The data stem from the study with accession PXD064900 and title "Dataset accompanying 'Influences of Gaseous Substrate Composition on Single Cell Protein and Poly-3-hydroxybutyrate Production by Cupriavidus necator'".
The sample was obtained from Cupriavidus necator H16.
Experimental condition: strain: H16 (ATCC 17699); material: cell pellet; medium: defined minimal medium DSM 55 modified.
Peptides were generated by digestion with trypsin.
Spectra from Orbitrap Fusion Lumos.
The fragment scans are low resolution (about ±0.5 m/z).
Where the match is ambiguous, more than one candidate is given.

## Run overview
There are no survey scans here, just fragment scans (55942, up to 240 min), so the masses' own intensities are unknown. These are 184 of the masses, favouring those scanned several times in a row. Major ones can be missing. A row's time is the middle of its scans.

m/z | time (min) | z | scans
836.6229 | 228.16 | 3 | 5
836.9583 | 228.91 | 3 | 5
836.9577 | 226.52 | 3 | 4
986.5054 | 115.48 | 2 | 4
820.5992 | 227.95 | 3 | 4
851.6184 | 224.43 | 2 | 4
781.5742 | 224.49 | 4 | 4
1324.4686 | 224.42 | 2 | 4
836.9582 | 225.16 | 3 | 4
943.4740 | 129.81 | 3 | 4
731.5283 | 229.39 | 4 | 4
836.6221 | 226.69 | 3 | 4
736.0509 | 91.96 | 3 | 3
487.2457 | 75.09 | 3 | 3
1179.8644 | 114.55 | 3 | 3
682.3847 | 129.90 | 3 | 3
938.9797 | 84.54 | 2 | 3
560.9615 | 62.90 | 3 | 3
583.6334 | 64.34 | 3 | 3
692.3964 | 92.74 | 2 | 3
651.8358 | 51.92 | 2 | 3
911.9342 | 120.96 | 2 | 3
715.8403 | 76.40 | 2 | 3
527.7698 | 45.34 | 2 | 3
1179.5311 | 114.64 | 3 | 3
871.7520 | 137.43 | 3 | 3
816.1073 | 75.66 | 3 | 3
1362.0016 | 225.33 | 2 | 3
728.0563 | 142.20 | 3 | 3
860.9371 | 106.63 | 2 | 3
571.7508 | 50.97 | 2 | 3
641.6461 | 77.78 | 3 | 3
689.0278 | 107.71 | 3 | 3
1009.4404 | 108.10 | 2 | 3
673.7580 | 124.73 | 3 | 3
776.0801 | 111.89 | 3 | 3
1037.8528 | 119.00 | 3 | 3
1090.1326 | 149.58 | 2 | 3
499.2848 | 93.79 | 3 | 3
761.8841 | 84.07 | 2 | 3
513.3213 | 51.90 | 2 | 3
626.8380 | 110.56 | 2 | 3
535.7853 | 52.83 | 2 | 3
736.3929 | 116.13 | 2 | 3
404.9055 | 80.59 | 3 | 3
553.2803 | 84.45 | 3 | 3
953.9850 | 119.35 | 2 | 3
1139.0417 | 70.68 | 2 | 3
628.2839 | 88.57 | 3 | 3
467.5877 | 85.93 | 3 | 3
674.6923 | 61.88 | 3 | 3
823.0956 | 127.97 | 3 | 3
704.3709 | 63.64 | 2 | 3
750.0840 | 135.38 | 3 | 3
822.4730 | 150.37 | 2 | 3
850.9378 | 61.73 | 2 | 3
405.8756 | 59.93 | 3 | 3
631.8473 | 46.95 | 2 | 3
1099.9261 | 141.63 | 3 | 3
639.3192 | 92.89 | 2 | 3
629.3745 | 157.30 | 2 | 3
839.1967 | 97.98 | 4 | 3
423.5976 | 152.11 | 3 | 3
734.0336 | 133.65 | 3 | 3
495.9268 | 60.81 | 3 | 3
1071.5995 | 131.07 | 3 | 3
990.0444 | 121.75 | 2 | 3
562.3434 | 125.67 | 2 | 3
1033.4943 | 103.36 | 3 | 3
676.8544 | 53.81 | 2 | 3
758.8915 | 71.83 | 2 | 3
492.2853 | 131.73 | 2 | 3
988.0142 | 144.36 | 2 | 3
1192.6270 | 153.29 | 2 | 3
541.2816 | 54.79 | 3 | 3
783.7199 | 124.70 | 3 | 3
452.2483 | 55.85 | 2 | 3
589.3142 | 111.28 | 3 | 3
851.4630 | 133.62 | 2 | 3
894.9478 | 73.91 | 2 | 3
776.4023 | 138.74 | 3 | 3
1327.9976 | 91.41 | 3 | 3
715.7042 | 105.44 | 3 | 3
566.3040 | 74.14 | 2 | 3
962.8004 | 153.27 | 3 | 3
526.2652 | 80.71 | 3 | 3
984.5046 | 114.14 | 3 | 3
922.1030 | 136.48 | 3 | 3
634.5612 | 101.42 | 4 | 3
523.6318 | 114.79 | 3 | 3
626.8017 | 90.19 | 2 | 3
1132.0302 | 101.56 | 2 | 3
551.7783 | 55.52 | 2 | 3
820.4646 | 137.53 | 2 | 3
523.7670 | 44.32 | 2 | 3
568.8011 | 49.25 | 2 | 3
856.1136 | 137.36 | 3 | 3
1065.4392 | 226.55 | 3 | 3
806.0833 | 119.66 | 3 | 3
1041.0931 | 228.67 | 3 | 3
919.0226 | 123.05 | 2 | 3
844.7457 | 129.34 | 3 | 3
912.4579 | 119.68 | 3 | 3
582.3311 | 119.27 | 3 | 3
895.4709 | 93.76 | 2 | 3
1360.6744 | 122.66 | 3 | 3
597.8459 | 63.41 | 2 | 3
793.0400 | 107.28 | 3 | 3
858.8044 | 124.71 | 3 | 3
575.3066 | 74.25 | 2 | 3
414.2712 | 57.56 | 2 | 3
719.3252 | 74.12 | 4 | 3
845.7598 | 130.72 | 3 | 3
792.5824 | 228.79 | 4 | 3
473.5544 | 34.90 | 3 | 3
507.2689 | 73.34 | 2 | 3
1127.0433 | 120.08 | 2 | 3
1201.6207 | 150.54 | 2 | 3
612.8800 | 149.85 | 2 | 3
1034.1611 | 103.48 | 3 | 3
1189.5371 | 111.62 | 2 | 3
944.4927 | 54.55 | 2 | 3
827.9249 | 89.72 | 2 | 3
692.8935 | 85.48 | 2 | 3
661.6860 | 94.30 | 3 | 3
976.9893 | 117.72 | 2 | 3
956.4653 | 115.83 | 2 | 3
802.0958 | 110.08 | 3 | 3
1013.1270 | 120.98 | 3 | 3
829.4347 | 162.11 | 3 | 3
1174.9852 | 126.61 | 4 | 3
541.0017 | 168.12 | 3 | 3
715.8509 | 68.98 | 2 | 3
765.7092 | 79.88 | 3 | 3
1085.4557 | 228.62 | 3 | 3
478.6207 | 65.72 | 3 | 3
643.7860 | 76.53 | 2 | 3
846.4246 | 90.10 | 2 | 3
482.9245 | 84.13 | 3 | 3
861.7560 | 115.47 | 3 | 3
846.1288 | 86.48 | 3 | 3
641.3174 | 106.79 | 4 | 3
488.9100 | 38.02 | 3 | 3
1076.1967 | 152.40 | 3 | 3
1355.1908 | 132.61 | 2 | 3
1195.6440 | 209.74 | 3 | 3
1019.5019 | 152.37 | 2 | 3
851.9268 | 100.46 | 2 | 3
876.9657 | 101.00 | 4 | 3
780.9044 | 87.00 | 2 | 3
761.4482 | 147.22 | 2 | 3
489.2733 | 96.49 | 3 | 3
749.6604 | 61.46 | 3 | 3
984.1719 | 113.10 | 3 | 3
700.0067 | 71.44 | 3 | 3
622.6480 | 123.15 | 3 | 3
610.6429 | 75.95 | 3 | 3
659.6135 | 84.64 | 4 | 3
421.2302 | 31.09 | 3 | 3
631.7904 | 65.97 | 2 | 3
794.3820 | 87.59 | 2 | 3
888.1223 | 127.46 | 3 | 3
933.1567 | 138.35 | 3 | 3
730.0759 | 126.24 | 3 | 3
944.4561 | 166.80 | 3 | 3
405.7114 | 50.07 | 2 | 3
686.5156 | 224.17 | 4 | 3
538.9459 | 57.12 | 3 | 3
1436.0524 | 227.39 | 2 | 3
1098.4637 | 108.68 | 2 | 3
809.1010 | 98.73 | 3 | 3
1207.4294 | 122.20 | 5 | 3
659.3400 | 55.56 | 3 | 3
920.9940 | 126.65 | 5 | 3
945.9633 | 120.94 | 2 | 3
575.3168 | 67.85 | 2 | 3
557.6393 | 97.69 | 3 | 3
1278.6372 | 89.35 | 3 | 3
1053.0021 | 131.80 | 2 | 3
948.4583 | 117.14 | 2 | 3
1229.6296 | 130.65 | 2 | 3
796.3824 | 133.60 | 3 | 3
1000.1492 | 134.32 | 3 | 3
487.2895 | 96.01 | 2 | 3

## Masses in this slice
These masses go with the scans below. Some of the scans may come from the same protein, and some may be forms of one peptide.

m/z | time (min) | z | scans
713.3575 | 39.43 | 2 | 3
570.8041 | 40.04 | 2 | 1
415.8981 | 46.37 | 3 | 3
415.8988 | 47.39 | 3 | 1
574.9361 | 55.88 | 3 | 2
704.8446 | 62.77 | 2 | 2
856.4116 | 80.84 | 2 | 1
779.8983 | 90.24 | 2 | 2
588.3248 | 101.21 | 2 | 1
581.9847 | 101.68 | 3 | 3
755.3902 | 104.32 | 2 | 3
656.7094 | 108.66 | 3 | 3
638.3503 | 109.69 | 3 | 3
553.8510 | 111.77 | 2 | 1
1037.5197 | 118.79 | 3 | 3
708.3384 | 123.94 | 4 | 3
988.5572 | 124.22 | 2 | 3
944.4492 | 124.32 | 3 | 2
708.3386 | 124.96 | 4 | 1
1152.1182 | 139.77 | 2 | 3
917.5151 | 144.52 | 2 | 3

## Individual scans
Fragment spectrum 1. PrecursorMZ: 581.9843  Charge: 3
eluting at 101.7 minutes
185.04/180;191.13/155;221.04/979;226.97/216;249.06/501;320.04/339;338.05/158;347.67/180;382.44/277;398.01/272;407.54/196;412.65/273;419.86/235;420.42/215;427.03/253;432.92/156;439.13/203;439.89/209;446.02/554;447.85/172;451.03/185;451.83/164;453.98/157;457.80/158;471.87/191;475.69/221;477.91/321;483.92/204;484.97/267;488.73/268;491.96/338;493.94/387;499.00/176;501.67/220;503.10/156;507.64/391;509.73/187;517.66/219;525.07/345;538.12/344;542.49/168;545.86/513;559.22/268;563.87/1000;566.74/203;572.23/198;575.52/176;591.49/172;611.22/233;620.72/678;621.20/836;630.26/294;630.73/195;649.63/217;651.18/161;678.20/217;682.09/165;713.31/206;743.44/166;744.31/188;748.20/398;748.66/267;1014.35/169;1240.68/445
Peptide candidates:
1. TFAALPEAEALAAANKR (prob. 0.99)
Ion assignments:
- y5, 559.22
- y6, 630.26
- y7, 743.44
- y8^2+, 407.54
- y10^2+, 507.64
- y11^2+, 572.23
- y12, 1240.68
- y12^2+, 621.20
- y14^3+, 475.69
- y15^2+, 748.20
- b2, 249.06
- b3, 320.04
- b10^2+, 501.67
- a2, 221.04
- y14^2+ or b7-NH3, 713.31

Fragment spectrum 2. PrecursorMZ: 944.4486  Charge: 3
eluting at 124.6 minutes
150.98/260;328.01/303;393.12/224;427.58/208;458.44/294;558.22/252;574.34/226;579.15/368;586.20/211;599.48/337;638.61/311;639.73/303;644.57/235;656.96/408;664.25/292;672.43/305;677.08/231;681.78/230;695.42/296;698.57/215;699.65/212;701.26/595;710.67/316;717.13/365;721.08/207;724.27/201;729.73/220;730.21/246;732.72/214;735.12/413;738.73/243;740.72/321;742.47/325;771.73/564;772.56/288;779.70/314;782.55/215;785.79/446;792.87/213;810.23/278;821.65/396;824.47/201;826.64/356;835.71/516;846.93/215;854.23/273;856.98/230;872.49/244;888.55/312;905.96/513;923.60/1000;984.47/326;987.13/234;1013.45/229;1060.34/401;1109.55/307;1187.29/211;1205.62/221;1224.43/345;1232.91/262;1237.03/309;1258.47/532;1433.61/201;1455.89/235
Peptide candidates:
1. DTDRDNFM(ox)SGDQAVDYGLIDKVLAR at M+1 (prob. 0.75)
Ion assignments:
- y4, 458.44
- y5, 586.20
- y6, 701.26
- y9, 984.47
- y10^2+, 574.34
- y12^2+, 681.78
- y24^3+, 905.96
- b13^2+, 735.12
- b16^2+, 923.60
- b21^2+, 1187.29
- b22^2+, 1237.03
- b6 or y13^2+, 717.13

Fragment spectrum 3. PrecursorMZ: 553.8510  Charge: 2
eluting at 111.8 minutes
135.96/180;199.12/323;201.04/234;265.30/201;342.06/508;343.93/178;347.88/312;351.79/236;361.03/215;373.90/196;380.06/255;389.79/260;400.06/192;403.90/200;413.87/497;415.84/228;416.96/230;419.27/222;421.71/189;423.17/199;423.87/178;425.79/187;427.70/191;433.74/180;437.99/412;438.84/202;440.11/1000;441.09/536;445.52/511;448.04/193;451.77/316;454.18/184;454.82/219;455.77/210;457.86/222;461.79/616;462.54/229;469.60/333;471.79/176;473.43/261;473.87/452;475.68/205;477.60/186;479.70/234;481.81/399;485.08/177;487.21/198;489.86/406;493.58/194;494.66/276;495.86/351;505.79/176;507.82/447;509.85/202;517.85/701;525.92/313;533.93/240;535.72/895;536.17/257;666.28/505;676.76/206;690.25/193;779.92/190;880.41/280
Peptide candidates:
1. LLDVLLPPAR (prob. 0.90)
Ion assignments:
- y4, 440.11
- y6, 666.28
- y8, 880.41
- b3, 342.06
- b4-H2O, 423.17
- a2, 199.12
- b5-H2O or y5-NH3, 536.17

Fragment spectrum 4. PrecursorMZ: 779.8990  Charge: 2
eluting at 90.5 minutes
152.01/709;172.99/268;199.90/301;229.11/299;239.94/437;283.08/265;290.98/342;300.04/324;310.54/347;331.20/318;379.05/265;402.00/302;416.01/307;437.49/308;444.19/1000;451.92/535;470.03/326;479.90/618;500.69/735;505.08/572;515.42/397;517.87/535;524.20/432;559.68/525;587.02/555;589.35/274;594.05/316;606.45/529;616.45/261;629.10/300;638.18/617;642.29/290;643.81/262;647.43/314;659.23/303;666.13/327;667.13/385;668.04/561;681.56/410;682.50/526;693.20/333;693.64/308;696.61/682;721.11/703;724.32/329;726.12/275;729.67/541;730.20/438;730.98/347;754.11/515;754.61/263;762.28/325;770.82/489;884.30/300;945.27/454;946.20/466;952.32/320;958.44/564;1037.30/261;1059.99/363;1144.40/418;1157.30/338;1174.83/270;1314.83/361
Peptide candidates:
1. ASVQQQYFYPISK (prob. 0.35)
Ion assignments:
- y4, 444.19
- y6, 754.61
- b6, 642.29
- b8, 952.32
- y5-H2O, 589.35
- prec-H2O^2+, 770.82

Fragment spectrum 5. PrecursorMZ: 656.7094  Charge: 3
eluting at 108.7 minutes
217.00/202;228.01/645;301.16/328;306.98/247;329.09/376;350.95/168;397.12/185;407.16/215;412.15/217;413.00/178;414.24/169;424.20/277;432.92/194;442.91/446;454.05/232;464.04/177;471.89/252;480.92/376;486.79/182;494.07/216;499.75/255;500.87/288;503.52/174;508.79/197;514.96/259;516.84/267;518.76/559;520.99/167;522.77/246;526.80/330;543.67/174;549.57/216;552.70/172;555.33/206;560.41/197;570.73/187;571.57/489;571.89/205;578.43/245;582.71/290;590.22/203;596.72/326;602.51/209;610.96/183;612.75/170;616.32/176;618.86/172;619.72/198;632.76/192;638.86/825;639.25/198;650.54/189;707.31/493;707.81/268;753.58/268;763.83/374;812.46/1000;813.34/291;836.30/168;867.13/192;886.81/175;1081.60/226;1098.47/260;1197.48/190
Peptide candidates:
1. LNTILSEVTGQPVEKIAR (prob. 0.99)
Ion assignments:
- y5, 616.32
- y7, 812.46
- y9^2+, 499.75
- y10, 1098.47
- y11, 1197.48
- y12^3+, 442.91
- y13^2+, 707.31
- y14^2+, 763.83
- b2, 228.01
- b3, 329.09
- b5, 555.33
- b10^2+, 514.96
- b4-H2O, 424.20
- a3, 301.16
- y7 iso1, 813.34

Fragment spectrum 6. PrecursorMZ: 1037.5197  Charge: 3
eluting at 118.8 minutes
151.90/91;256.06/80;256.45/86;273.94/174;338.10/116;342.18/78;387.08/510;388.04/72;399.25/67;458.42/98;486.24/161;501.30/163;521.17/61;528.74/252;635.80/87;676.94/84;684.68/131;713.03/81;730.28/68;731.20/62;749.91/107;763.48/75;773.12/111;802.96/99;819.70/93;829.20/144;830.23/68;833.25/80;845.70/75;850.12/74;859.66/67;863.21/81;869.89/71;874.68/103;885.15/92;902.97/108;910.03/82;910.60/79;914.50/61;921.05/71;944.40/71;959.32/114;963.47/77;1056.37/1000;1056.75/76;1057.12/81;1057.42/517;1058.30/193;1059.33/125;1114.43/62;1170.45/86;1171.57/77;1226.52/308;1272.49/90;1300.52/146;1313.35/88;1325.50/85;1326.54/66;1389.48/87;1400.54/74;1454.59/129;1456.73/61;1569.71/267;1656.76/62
Peptide candidates:
1. DSALVPTKGPYTQANLEVGLPGGDTQYYR (prob. 0.95)
Ion assignments:
- y2, 338.10
- y3, 501.30
- y5, 730.28
- y8, 959.32
- y9, 1056.37
- y9^2+, 528.74
- y11, 1226.52
- y12, 1325.50
- y13, 1454.59
- y24^2+, 1313.35
- b3, 273.94
- b4, 387.08
- b5, 486.24
- b16, 1656.76
- b16^2+, 829.20
- b3-H2O, 256.06
- b15-H2O^2+, 763.48
- b4 iso1, 388.04
- y12 iso1, 1326.54

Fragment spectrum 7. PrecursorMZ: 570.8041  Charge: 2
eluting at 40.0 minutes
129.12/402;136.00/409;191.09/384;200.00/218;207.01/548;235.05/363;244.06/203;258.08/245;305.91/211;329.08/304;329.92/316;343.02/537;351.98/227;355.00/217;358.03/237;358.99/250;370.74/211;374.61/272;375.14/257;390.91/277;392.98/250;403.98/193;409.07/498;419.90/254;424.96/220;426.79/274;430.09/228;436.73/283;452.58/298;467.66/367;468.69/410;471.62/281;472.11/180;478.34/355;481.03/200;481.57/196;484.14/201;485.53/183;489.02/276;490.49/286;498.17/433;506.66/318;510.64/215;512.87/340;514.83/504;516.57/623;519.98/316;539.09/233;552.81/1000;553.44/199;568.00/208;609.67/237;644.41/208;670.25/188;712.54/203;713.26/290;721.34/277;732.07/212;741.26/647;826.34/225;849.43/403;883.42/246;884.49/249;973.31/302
Peptide candidates:
1. GAEAAALQANPK (prob. 0.90)
Ion assignments:
- y2, 244.06
- y3, 358.03
- y6, 670.25
- y7, 741.26
- y9, 883.42
- y10^2+, 506.66
- b3, 258.08
- b4, 329.08
- b2 or y1-H2O, 129.12

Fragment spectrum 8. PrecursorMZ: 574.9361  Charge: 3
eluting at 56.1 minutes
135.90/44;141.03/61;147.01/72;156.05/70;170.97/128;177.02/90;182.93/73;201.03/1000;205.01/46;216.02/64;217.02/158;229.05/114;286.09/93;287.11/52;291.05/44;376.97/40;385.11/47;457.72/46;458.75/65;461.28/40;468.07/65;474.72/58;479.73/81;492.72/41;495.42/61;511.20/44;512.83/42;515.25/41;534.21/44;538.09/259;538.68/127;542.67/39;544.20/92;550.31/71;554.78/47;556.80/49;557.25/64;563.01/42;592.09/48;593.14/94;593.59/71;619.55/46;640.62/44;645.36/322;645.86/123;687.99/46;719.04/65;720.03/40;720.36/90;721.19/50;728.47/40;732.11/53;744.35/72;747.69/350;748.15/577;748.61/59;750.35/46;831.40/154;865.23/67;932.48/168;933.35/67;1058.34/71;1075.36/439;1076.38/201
Peptide candidates:
1. DIGFSQPEEKDSNTR (prob. 0.90)
Ion assignments:
- y5, 592.09
- y6, 720.36
- y9, 1075.36
- y9^2+, 538.09
- y11^2+, 645.36
- y13^2+, 748.15
- b2, 229.05
- b3, 286.09
- b4^2+, 217.02
- y7-H2O, 831.40
- y10-H2O^2+, 593.14
- a2, 201.03
- y6 iso1, 721.19
- y9 iso1, 1076.38

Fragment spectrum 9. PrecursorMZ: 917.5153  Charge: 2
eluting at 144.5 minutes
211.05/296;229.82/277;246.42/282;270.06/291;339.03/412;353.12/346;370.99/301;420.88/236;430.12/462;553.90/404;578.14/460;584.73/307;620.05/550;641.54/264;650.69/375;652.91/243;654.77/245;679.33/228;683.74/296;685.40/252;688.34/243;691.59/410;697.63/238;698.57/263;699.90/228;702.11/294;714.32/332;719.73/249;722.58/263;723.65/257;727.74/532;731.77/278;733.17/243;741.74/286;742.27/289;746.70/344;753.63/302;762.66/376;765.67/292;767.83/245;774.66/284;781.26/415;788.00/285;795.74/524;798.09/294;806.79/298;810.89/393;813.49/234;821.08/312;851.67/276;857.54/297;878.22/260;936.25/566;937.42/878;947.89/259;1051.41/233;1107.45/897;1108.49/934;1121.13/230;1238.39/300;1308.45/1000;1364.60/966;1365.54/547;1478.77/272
Peptide candidates:
1. VGVTLGSLGNPYFVALAR (prob. 0.90)
Ion assignments:
- y4, 430.12
- y8, 936.25
- y10, 1107.45
- y12^2+, 654.77
- y13, 1364.60
- b4-H2O, 339.03
- y13 iso1, 1365.54

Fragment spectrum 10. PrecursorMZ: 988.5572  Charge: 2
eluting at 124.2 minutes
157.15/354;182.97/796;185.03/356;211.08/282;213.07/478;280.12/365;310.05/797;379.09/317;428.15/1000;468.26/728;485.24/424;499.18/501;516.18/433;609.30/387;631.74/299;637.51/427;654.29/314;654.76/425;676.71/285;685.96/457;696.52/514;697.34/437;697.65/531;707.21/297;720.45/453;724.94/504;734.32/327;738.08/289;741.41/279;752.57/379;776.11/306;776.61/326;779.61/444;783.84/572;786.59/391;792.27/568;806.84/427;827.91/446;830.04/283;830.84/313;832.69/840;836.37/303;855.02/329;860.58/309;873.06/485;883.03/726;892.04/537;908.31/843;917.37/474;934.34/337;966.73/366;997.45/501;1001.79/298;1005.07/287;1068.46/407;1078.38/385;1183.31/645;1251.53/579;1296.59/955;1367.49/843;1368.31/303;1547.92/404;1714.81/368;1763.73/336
Peptide candidates:
1. VLPLSVALDANGEPTAPLAK (prob. 0.99)
Ion assignments:
- y4, 428.15
- y5, 499.18
- y10, 997.45
- y11, 1068.46
- y12, 1183.31
- y13, 1296.59
- y14, 1367.49
- y18, 1763.73
- b2, 213.07
- b3, 310.05
- b6, 609.30
- b9, 908.31
- a2, 185.03
- y14 iso1, 1368.31

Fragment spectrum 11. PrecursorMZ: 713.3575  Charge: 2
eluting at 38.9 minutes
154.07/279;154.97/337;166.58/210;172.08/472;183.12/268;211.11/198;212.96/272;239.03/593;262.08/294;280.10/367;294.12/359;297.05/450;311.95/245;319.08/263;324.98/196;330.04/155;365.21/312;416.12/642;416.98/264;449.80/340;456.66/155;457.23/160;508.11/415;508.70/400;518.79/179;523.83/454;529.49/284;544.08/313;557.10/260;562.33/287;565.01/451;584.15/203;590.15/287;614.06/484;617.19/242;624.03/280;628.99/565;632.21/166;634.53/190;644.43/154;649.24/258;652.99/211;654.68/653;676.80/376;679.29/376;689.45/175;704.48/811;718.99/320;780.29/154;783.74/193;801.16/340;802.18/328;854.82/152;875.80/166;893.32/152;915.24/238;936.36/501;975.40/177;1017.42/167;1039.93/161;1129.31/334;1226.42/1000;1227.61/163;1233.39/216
Peptide candidates:
1. QAPLTNAQGEPSGR (prob. 0.99)
Ion assignments:
- y3, 319.08
- y4, 416.12
- y8, 801.16
- y9, 915.24
- y10^2+, 508.70
- y11, 1129.31
- y11^2+, 565.01
- y12, 1226.42
- y12^2+, 614.06
- y13^2+, 649.24
- b3, 297.05
- y6-H2O, 584.15
- b13-H2O, 1233.39
- a2, 172.08
- prec-H2O^2+, 704.48
- y12 iso1, 1227.61

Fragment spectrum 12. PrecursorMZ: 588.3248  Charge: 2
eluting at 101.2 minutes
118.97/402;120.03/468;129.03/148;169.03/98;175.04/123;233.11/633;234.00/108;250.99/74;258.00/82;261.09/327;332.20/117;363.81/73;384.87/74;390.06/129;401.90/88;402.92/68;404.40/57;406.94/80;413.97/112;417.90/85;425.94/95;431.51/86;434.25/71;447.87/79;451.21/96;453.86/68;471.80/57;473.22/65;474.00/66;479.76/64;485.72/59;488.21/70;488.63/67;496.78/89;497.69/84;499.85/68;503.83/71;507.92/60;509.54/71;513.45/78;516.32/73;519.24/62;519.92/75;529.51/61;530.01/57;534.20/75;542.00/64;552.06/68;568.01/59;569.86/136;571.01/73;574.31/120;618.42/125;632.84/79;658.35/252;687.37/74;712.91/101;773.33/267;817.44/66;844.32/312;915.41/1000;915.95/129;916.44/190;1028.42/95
Peptide candidates:
1. FLAADAVELAR (prob. 0.99)
Ion assignments:
- y1, 175.04
- y4, 488.21
- y6, 658.35
- y7, 773.33
- y8, 844.32
- y9, 915.41
- y10, 1028.42
- b2, 261.09
- b3, 332.20
- b8, 817.44
- a2, 233.11

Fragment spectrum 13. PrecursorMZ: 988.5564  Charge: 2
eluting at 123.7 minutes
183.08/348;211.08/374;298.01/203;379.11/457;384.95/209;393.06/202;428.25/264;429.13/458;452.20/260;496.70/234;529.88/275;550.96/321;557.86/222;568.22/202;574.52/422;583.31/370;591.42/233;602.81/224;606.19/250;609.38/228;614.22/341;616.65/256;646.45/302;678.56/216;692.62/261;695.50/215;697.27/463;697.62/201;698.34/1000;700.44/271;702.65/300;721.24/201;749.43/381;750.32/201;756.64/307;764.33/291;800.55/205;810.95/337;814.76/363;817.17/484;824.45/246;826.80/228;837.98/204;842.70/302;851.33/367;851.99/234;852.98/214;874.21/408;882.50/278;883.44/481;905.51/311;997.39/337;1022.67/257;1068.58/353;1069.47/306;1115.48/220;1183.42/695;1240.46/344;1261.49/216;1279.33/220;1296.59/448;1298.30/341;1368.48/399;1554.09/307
The same precursor as scan 10. Shared peaks include that scan's b6, y4, y10, y11, y12 and y13.
Peptide candidates:
1. VLPLSVALDANGEPTAPLAK (prob. 0.99)
Ion assignments:
- y4, 428.25
- y7, 697.27
- y9, 883.44
- y10, 997.39
- y11, 1068.58
- y12, 1183.42
- y13, 1296.59
- y18^2+, 882.50
- b6, 609.38
- b6-H2O, 591.42
- b13-H2O, 1261.49

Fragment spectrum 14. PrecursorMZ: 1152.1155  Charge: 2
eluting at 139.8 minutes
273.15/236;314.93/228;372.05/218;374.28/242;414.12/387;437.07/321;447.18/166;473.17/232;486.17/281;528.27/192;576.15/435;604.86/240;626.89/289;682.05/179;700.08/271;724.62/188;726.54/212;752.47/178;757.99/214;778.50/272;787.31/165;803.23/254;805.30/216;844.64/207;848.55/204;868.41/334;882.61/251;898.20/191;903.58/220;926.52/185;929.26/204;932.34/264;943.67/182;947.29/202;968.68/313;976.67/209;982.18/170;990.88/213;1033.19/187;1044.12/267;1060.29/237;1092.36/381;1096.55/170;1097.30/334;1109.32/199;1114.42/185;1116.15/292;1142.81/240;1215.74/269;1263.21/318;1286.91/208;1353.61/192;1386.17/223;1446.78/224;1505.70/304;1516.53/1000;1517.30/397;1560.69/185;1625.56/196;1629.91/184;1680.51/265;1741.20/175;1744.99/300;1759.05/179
Peptide candidates:
1. FLIVSNLATETPQSIITGNER (prob. 0.90)
Ion assignments:
- y5, 576.15
- y10, 1114.42
- y11, 1215.74
- y14, 1516.53
- y15, 1629.91
- b3, 374.28
- b4, 473.17
- b7, 787.31
- b12, 1286.91
- y10-H2O, 1096.55

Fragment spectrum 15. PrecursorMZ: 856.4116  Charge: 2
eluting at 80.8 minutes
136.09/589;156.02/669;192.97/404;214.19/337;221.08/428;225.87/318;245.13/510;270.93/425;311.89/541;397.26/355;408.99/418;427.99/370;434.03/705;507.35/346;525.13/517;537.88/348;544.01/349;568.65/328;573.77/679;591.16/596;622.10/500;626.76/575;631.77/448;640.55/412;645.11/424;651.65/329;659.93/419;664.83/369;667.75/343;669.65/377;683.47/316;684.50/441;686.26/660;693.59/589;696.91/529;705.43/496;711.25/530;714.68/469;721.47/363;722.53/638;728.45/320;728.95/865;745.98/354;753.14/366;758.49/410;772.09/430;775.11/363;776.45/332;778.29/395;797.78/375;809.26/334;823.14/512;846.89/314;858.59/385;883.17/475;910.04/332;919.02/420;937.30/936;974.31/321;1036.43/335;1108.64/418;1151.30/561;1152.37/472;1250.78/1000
Peptide candidates:
1. SSGETVTINAAYVDER (prob. 0.30)
Ion assignments:
- y7, 823.14
- y8, 937.30
- y10, 1151.30
- b8, 775.11
- imm Y, 136.09
- y10 iso1, 1152.37

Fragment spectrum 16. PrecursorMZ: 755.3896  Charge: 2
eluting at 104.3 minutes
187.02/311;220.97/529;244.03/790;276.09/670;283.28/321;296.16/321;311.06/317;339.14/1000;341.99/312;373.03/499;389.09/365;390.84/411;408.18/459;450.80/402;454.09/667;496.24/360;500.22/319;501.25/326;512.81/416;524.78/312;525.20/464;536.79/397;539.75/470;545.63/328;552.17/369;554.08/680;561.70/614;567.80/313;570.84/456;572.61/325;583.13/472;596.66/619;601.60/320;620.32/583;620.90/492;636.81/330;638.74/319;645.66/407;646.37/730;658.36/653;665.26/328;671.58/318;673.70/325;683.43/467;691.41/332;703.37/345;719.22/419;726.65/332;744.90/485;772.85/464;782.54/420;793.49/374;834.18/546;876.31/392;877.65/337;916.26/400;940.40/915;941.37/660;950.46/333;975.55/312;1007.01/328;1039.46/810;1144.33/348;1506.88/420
Peptide candidates:
1. EGGLNVM(ox)QLYLTR (prob. 0.99)
Ion assignments:
- y2, 276.09
- y3, 389.09
- y4, 552.17
- y5, 665.26
- y6, 793.49
- y7, 940.40
- y8, 1039.46
- b2, 187.02
- b3, 244.03
- b4-H2O, 339.14
- b5-NH3, 454.09
- y7 iso1, 941.37

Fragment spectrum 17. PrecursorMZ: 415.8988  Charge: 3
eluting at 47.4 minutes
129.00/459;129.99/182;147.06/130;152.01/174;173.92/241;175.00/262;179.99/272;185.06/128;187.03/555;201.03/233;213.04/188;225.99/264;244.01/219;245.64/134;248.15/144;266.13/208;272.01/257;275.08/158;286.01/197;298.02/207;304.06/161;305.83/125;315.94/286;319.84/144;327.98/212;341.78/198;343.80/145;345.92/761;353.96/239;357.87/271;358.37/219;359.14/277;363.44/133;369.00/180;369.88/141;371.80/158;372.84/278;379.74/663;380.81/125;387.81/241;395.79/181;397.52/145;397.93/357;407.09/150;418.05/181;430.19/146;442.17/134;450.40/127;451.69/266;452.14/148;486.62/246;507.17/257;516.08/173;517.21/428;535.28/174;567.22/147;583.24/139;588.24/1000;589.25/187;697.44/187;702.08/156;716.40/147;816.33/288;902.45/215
Peptide candidates:
1. LTEADKASALAR (prob. 0.99)
Ion assignments:
- y1, 175.00
- y3, 359.14
- y4, 430.19
- y5, 517.21
- y6, 588.24
- y7, 716.40
- y9, 902.45
- y9^2+, 451.69
- y11^2+, 567.22
- b8, 816.33
- a2, 187.03
- y6 iso1, 589.25

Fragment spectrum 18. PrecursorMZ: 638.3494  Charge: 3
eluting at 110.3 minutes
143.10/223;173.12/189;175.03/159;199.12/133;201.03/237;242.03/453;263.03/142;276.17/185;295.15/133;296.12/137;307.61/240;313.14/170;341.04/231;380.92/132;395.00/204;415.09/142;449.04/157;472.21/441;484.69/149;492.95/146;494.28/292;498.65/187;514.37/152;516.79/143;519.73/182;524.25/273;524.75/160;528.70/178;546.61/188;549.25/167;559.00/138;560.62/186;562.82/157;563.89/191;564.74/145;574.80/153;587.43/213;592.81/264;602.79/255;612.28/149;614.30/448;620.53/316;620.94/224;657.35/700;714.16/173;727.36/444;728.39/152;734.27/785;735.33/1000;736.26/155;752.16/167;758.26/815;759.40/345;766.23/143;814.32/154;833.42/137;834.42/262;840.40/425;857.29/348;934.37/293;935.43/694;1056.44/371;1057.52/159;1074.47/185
Peptide candidates:
1. ERLNTILSEVTGQPVEK (prob. 0.99)
Ion assignments:
- y2, 276.17
- y4, 472.21
- y7, 758.26
- y8, 857.29
- y15^2+, 814.32
- b5, 614.30
- b5^2+, 307.61
- b6, 727.36
- b7, 840.40
- b9, 1056.44
- b9-H2O^2+, 519.73
- y6 or b12^2+, 657.35
- b6 iso1, 728.39
- y7 iso1, 759.40
- b9 iso1, 1057.52

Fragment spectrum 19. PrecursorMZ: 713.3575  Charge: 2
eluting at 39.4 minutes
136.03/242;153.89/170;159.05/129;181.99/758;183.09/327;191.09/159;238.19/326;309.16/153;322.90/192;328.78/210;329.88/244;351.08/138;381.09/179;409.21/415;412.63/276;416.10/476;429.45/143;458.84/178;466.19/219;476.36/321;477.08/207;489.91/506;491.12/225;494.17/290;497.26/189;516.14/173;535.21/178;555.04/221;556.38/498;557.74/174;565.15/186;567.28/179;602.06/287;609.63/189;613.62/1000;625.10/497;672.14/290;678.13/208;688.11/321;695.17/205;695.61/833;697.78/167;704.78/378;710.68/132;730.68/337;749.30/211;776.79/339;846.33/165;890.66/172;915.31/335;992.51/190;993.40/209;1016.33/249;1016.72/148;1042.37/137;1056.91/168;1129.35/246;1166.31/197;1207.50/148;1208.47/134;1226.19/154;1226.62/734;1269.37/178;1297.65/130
Same precursor as scan 11. The peaks in common include that scan's y4, y9, y11, y11^2+, y12 and y12^2+.
Peptide candidates:
1. QAPLTNAQGEPSGR (prob. 0.99)
Ion assignments:
- y4, 416.10
- y6, 602.06
- y9, 915.31
- y10, 1016.33
- y11, 1129.35
- y11^2+, 565.15
- y12, 1226.62
- y12^2+, 613.62
- y13, 1297.65
- b6, 625.10
- b2-H2O, 181.99
- b5-NH3, 494.17
- b7-H2O, 678.13
- b10-NH3, 993.40

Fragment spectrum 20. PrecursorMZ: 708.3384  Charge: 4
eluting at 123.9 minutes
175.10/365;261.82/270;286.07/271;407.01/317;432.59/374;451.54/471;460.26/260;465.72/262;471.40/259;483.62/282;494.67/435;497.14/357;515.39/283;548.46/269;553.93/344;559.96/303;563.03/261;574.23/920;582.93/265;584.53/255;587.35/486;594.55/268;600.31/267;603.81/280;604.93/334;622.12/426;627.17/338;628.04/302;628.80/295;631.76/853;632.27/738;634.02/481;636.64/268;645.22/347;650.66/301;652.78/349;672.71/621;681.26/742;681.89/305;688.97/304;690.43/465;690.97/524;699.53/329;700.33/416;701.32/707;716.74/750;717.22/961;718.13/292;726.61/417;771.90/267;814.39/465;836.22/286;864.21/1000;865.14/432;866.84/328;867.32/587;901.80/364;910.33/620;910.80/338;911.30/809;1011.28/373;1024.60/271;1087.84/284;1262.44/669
Peptide candidates:
1. DTDRDNFM(ox)SGDQAVDYGLIDKVLAR (prob. 0.90)
Ion assignments:
- y1, 175.10
- y6, 701.32
- y7, 814.39
- y11^2+, 631.76
- y12^2+, 681.26
- y13^2+, 716.74
- y16^2+, 867.32
- y17^2+, 910.33
- b6, 717.22
- b7, 864.21
- b7^2+, 432.59
- b8, 1011.28
- y14-H2O^2+, 771.90
- a7, 836.22
- b6 iso1, 718.13
- b7 iso1, 865.14

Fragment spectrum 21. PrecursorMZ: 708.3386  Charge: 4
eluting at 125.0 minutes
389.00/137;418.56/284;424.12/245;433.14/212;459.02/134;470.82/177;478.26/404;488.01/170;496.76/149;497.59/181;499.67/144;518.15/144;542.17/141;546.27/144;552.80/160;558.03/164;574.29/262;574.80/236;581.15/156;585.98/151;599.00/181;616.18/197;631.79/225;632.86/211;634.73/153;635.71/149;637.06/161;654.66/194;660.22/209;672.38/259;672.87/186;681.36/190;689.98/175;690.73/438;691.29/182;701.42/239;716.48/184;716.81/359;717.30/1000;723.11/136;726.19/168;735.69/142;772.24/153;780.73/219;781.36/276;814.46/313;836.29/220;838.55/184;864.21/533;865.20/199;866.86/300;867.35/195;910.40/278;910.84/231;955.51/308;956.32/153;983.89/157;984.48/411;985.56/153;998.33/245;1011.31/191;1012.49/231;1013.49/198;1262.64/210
The same precursor as scan 20. Recurring here: that scan's b7, b8, y6, y7, y12^2+, y13^2+ and y16^2+.
Peptide candidates:
1. DTDRDNFM(ox)SGDQAVDYGLIDKVLAR (prob. 0.99)
Ion assignments:
- y6, 701.42
- y7, 814.46
- y9, 984.48
- y11, 1262.64
- y12^2+, 681.36
- y13^2+, 716.81
- y13^3+, 478.26
- y14^2+, 780.73
- y15^2+, 838.55
- y16^2+, 866.86
- y18^2+, 983.89
- b4, 488.01
- b7, 864.21
- b8, 1011.31
- b12-H2O^2+, 690.73
- y17^2+ or y8-NH3, 910.40
- b7 iso1, 865.20
- y9 iso1, 985.56

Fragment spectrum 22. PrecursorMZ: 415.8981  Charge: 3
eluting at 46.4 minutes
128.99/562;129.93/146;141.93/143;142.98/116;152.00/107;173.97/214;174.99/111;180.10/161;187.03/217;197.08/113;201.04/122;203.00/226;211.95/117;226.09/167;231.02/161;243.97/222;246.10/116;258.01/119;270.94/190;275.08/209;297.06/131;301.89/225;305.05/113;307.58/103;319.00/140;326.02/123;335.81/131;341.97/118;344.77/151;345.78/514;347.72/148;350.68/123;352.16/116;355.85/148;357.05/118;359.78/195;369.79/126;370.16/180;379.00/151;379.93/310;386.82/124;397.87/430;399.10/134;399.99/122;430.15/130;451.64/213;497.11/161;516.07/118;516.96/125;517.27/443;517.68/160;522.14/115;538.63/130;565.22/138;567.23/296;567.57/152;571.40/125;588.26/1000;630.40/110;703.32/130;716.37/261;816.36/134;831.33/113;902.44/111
The same precursor as scan 17. The peaks in common include scan 17's b8, y4, y5, y6, y7, y9 and y9^2+.
Peptide candidates:
1. LTEADKASALAR (prob. 0.99)
Ion assignments:
- y2, 246.10
- y4, 430.15
- y5, 517.27
- y6, 588.26
- y7, 716.37
- y8, 831.33
- y9, 902.44
- y9^2+, 451.64
- b8, 816.36
- b2-H2O, 197.08
- a2, 187.03

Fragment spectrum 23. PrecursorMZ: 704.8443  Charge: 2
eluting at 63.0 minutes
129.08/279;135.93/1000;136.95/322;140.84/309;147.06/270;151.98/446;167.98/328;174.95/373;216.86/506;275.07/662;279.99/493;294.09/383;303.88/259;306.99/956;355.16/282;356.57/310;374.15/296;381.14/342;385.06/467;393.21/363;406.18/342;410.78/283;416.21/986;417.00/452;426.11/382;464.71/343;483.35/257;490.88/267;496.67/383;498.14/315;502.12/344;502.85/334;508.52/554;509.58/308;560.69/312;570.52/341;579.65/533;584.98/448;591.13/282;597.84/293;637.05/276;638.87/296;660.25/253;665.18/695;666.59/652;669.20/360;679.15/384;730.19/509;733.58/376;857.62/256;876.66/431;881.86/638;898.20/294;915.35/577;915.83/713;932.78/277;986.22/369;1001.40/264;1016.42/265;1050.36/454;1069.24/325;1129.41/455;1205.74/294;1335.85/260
Relative to scan 11, the neutral mass is about 17.03 Da lighter. Recurring here: scan 11's y4, y9, y10^2+ and y11. Moved by the same mass: that scan's b3 to 279.99.
Peptide candidates:
1. (pyro)-QAPLTNAQGEPSGR (prob. 0.90)
Ion assignments:
- y1, 174.95
- y4, 416.21
- y7, 730.19
- y9, 915.35
- y10, 1016.42
- y10^2+, 508.52
- y11, 1129.41
- b3, 279.99
- b4, 393.21
- b7, 679.15
- y9-NH3, 898.20
- b6-NH3, 591.13

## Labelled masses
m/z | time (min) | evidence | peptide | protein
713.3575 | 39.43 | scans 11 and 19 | QAPLTNAQGEPSGR | Stress-induced protein (Q0KD24)
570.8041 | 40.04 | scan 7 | GAEAAALQANPK | frcB
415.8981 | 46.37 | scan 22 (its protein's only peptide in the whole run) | LTEADKASALAR | paaH1 (rests on one peptide)
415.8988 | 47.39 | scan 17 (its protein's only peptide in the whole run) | LTEADKASALAR | paaH1 (rests on one peptide)
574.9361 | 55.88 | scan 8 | DIGFSQPEEKDSNTR | hslU
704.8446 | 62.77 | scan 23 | (pyro)-QAPLTNAQGEPSGR | Stress-induced protein (Q0KD24)
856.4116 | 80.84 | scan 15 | SSGETVTINAAYVDER (only a guess) | hslU, if the peptide is right
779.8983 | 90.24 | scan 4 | ASVQQQYFYPISK (only a guess) | bamA, if the peptide is right
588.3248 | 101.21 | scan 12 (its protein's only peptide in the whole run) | FLAADAVELAR | cbbTP (rests on one peptide)
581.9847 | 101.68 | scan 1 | TFAALPEAEALAAANKR | glyS
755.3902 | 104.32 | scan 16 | EGGLNVM(ox)QLYLTR | frcB
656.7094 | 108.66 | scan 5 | LNTILSEVTGQPVEKIAR | clpP
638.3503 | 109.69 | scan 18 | ERLNTILSEVTGQPVEK | clpP
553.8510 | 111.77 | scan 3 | LLDVLLPPAR | hslU
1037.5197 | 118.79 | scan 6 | DSALVPTKGPYTQANLEVGLPGGDTQYYR | bamA
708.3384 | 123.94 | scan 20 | DTDRDNFM(ox)SGDQAVDYGLIDKVLAR | clpP
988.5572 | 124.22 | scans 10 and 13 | VLPLSVALDANGEPTAPLAK | glyS
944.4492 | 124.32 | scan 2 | DTDRDNFM(ox)SGDQAVDYGLIDKVLAR at M+1 (uncertain) | clpP, if the peptide is right
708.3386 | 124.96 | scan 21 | DTDRDNFM(ox)SGDQAVDYGLIDKVLAR | clpP
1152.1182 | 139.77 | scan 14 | FLIVSNLATETPQSIITGNER | glyS
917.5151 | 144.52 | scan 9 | VGVTLGSLGNPYFVALAR | frcB

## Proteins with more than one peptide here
- Scans 1, 10, 13 and 14: 3 peptides of Glycine--tRNA ligase beta subunit (glyS, Q0KEA0). These scans cover residues 79-98, 314-334 and 587-603 of its 707 residues.
- Scans 3 and 8: 2 peptides of ATP-dependent protease ATPase subunit HslU (hslU, Q0KF69). These scans cover residues 132-156 of its 443 residues. Scan 15 may belong here too.
- Scans 5, 18, 20 and 21: 3 peptides of ATP-dependent Clp protease proteolytic subunit (clpP, Q0KBK4). These scans cover residues 170-214 of its 216 residues. Scan 2 may belong here too.
- Scans 7, 9 and 16: 3 peptides of ABC transporter (frcB, Q0K137). These scans cover residues 46-75 and 210-222 of its 328 residues.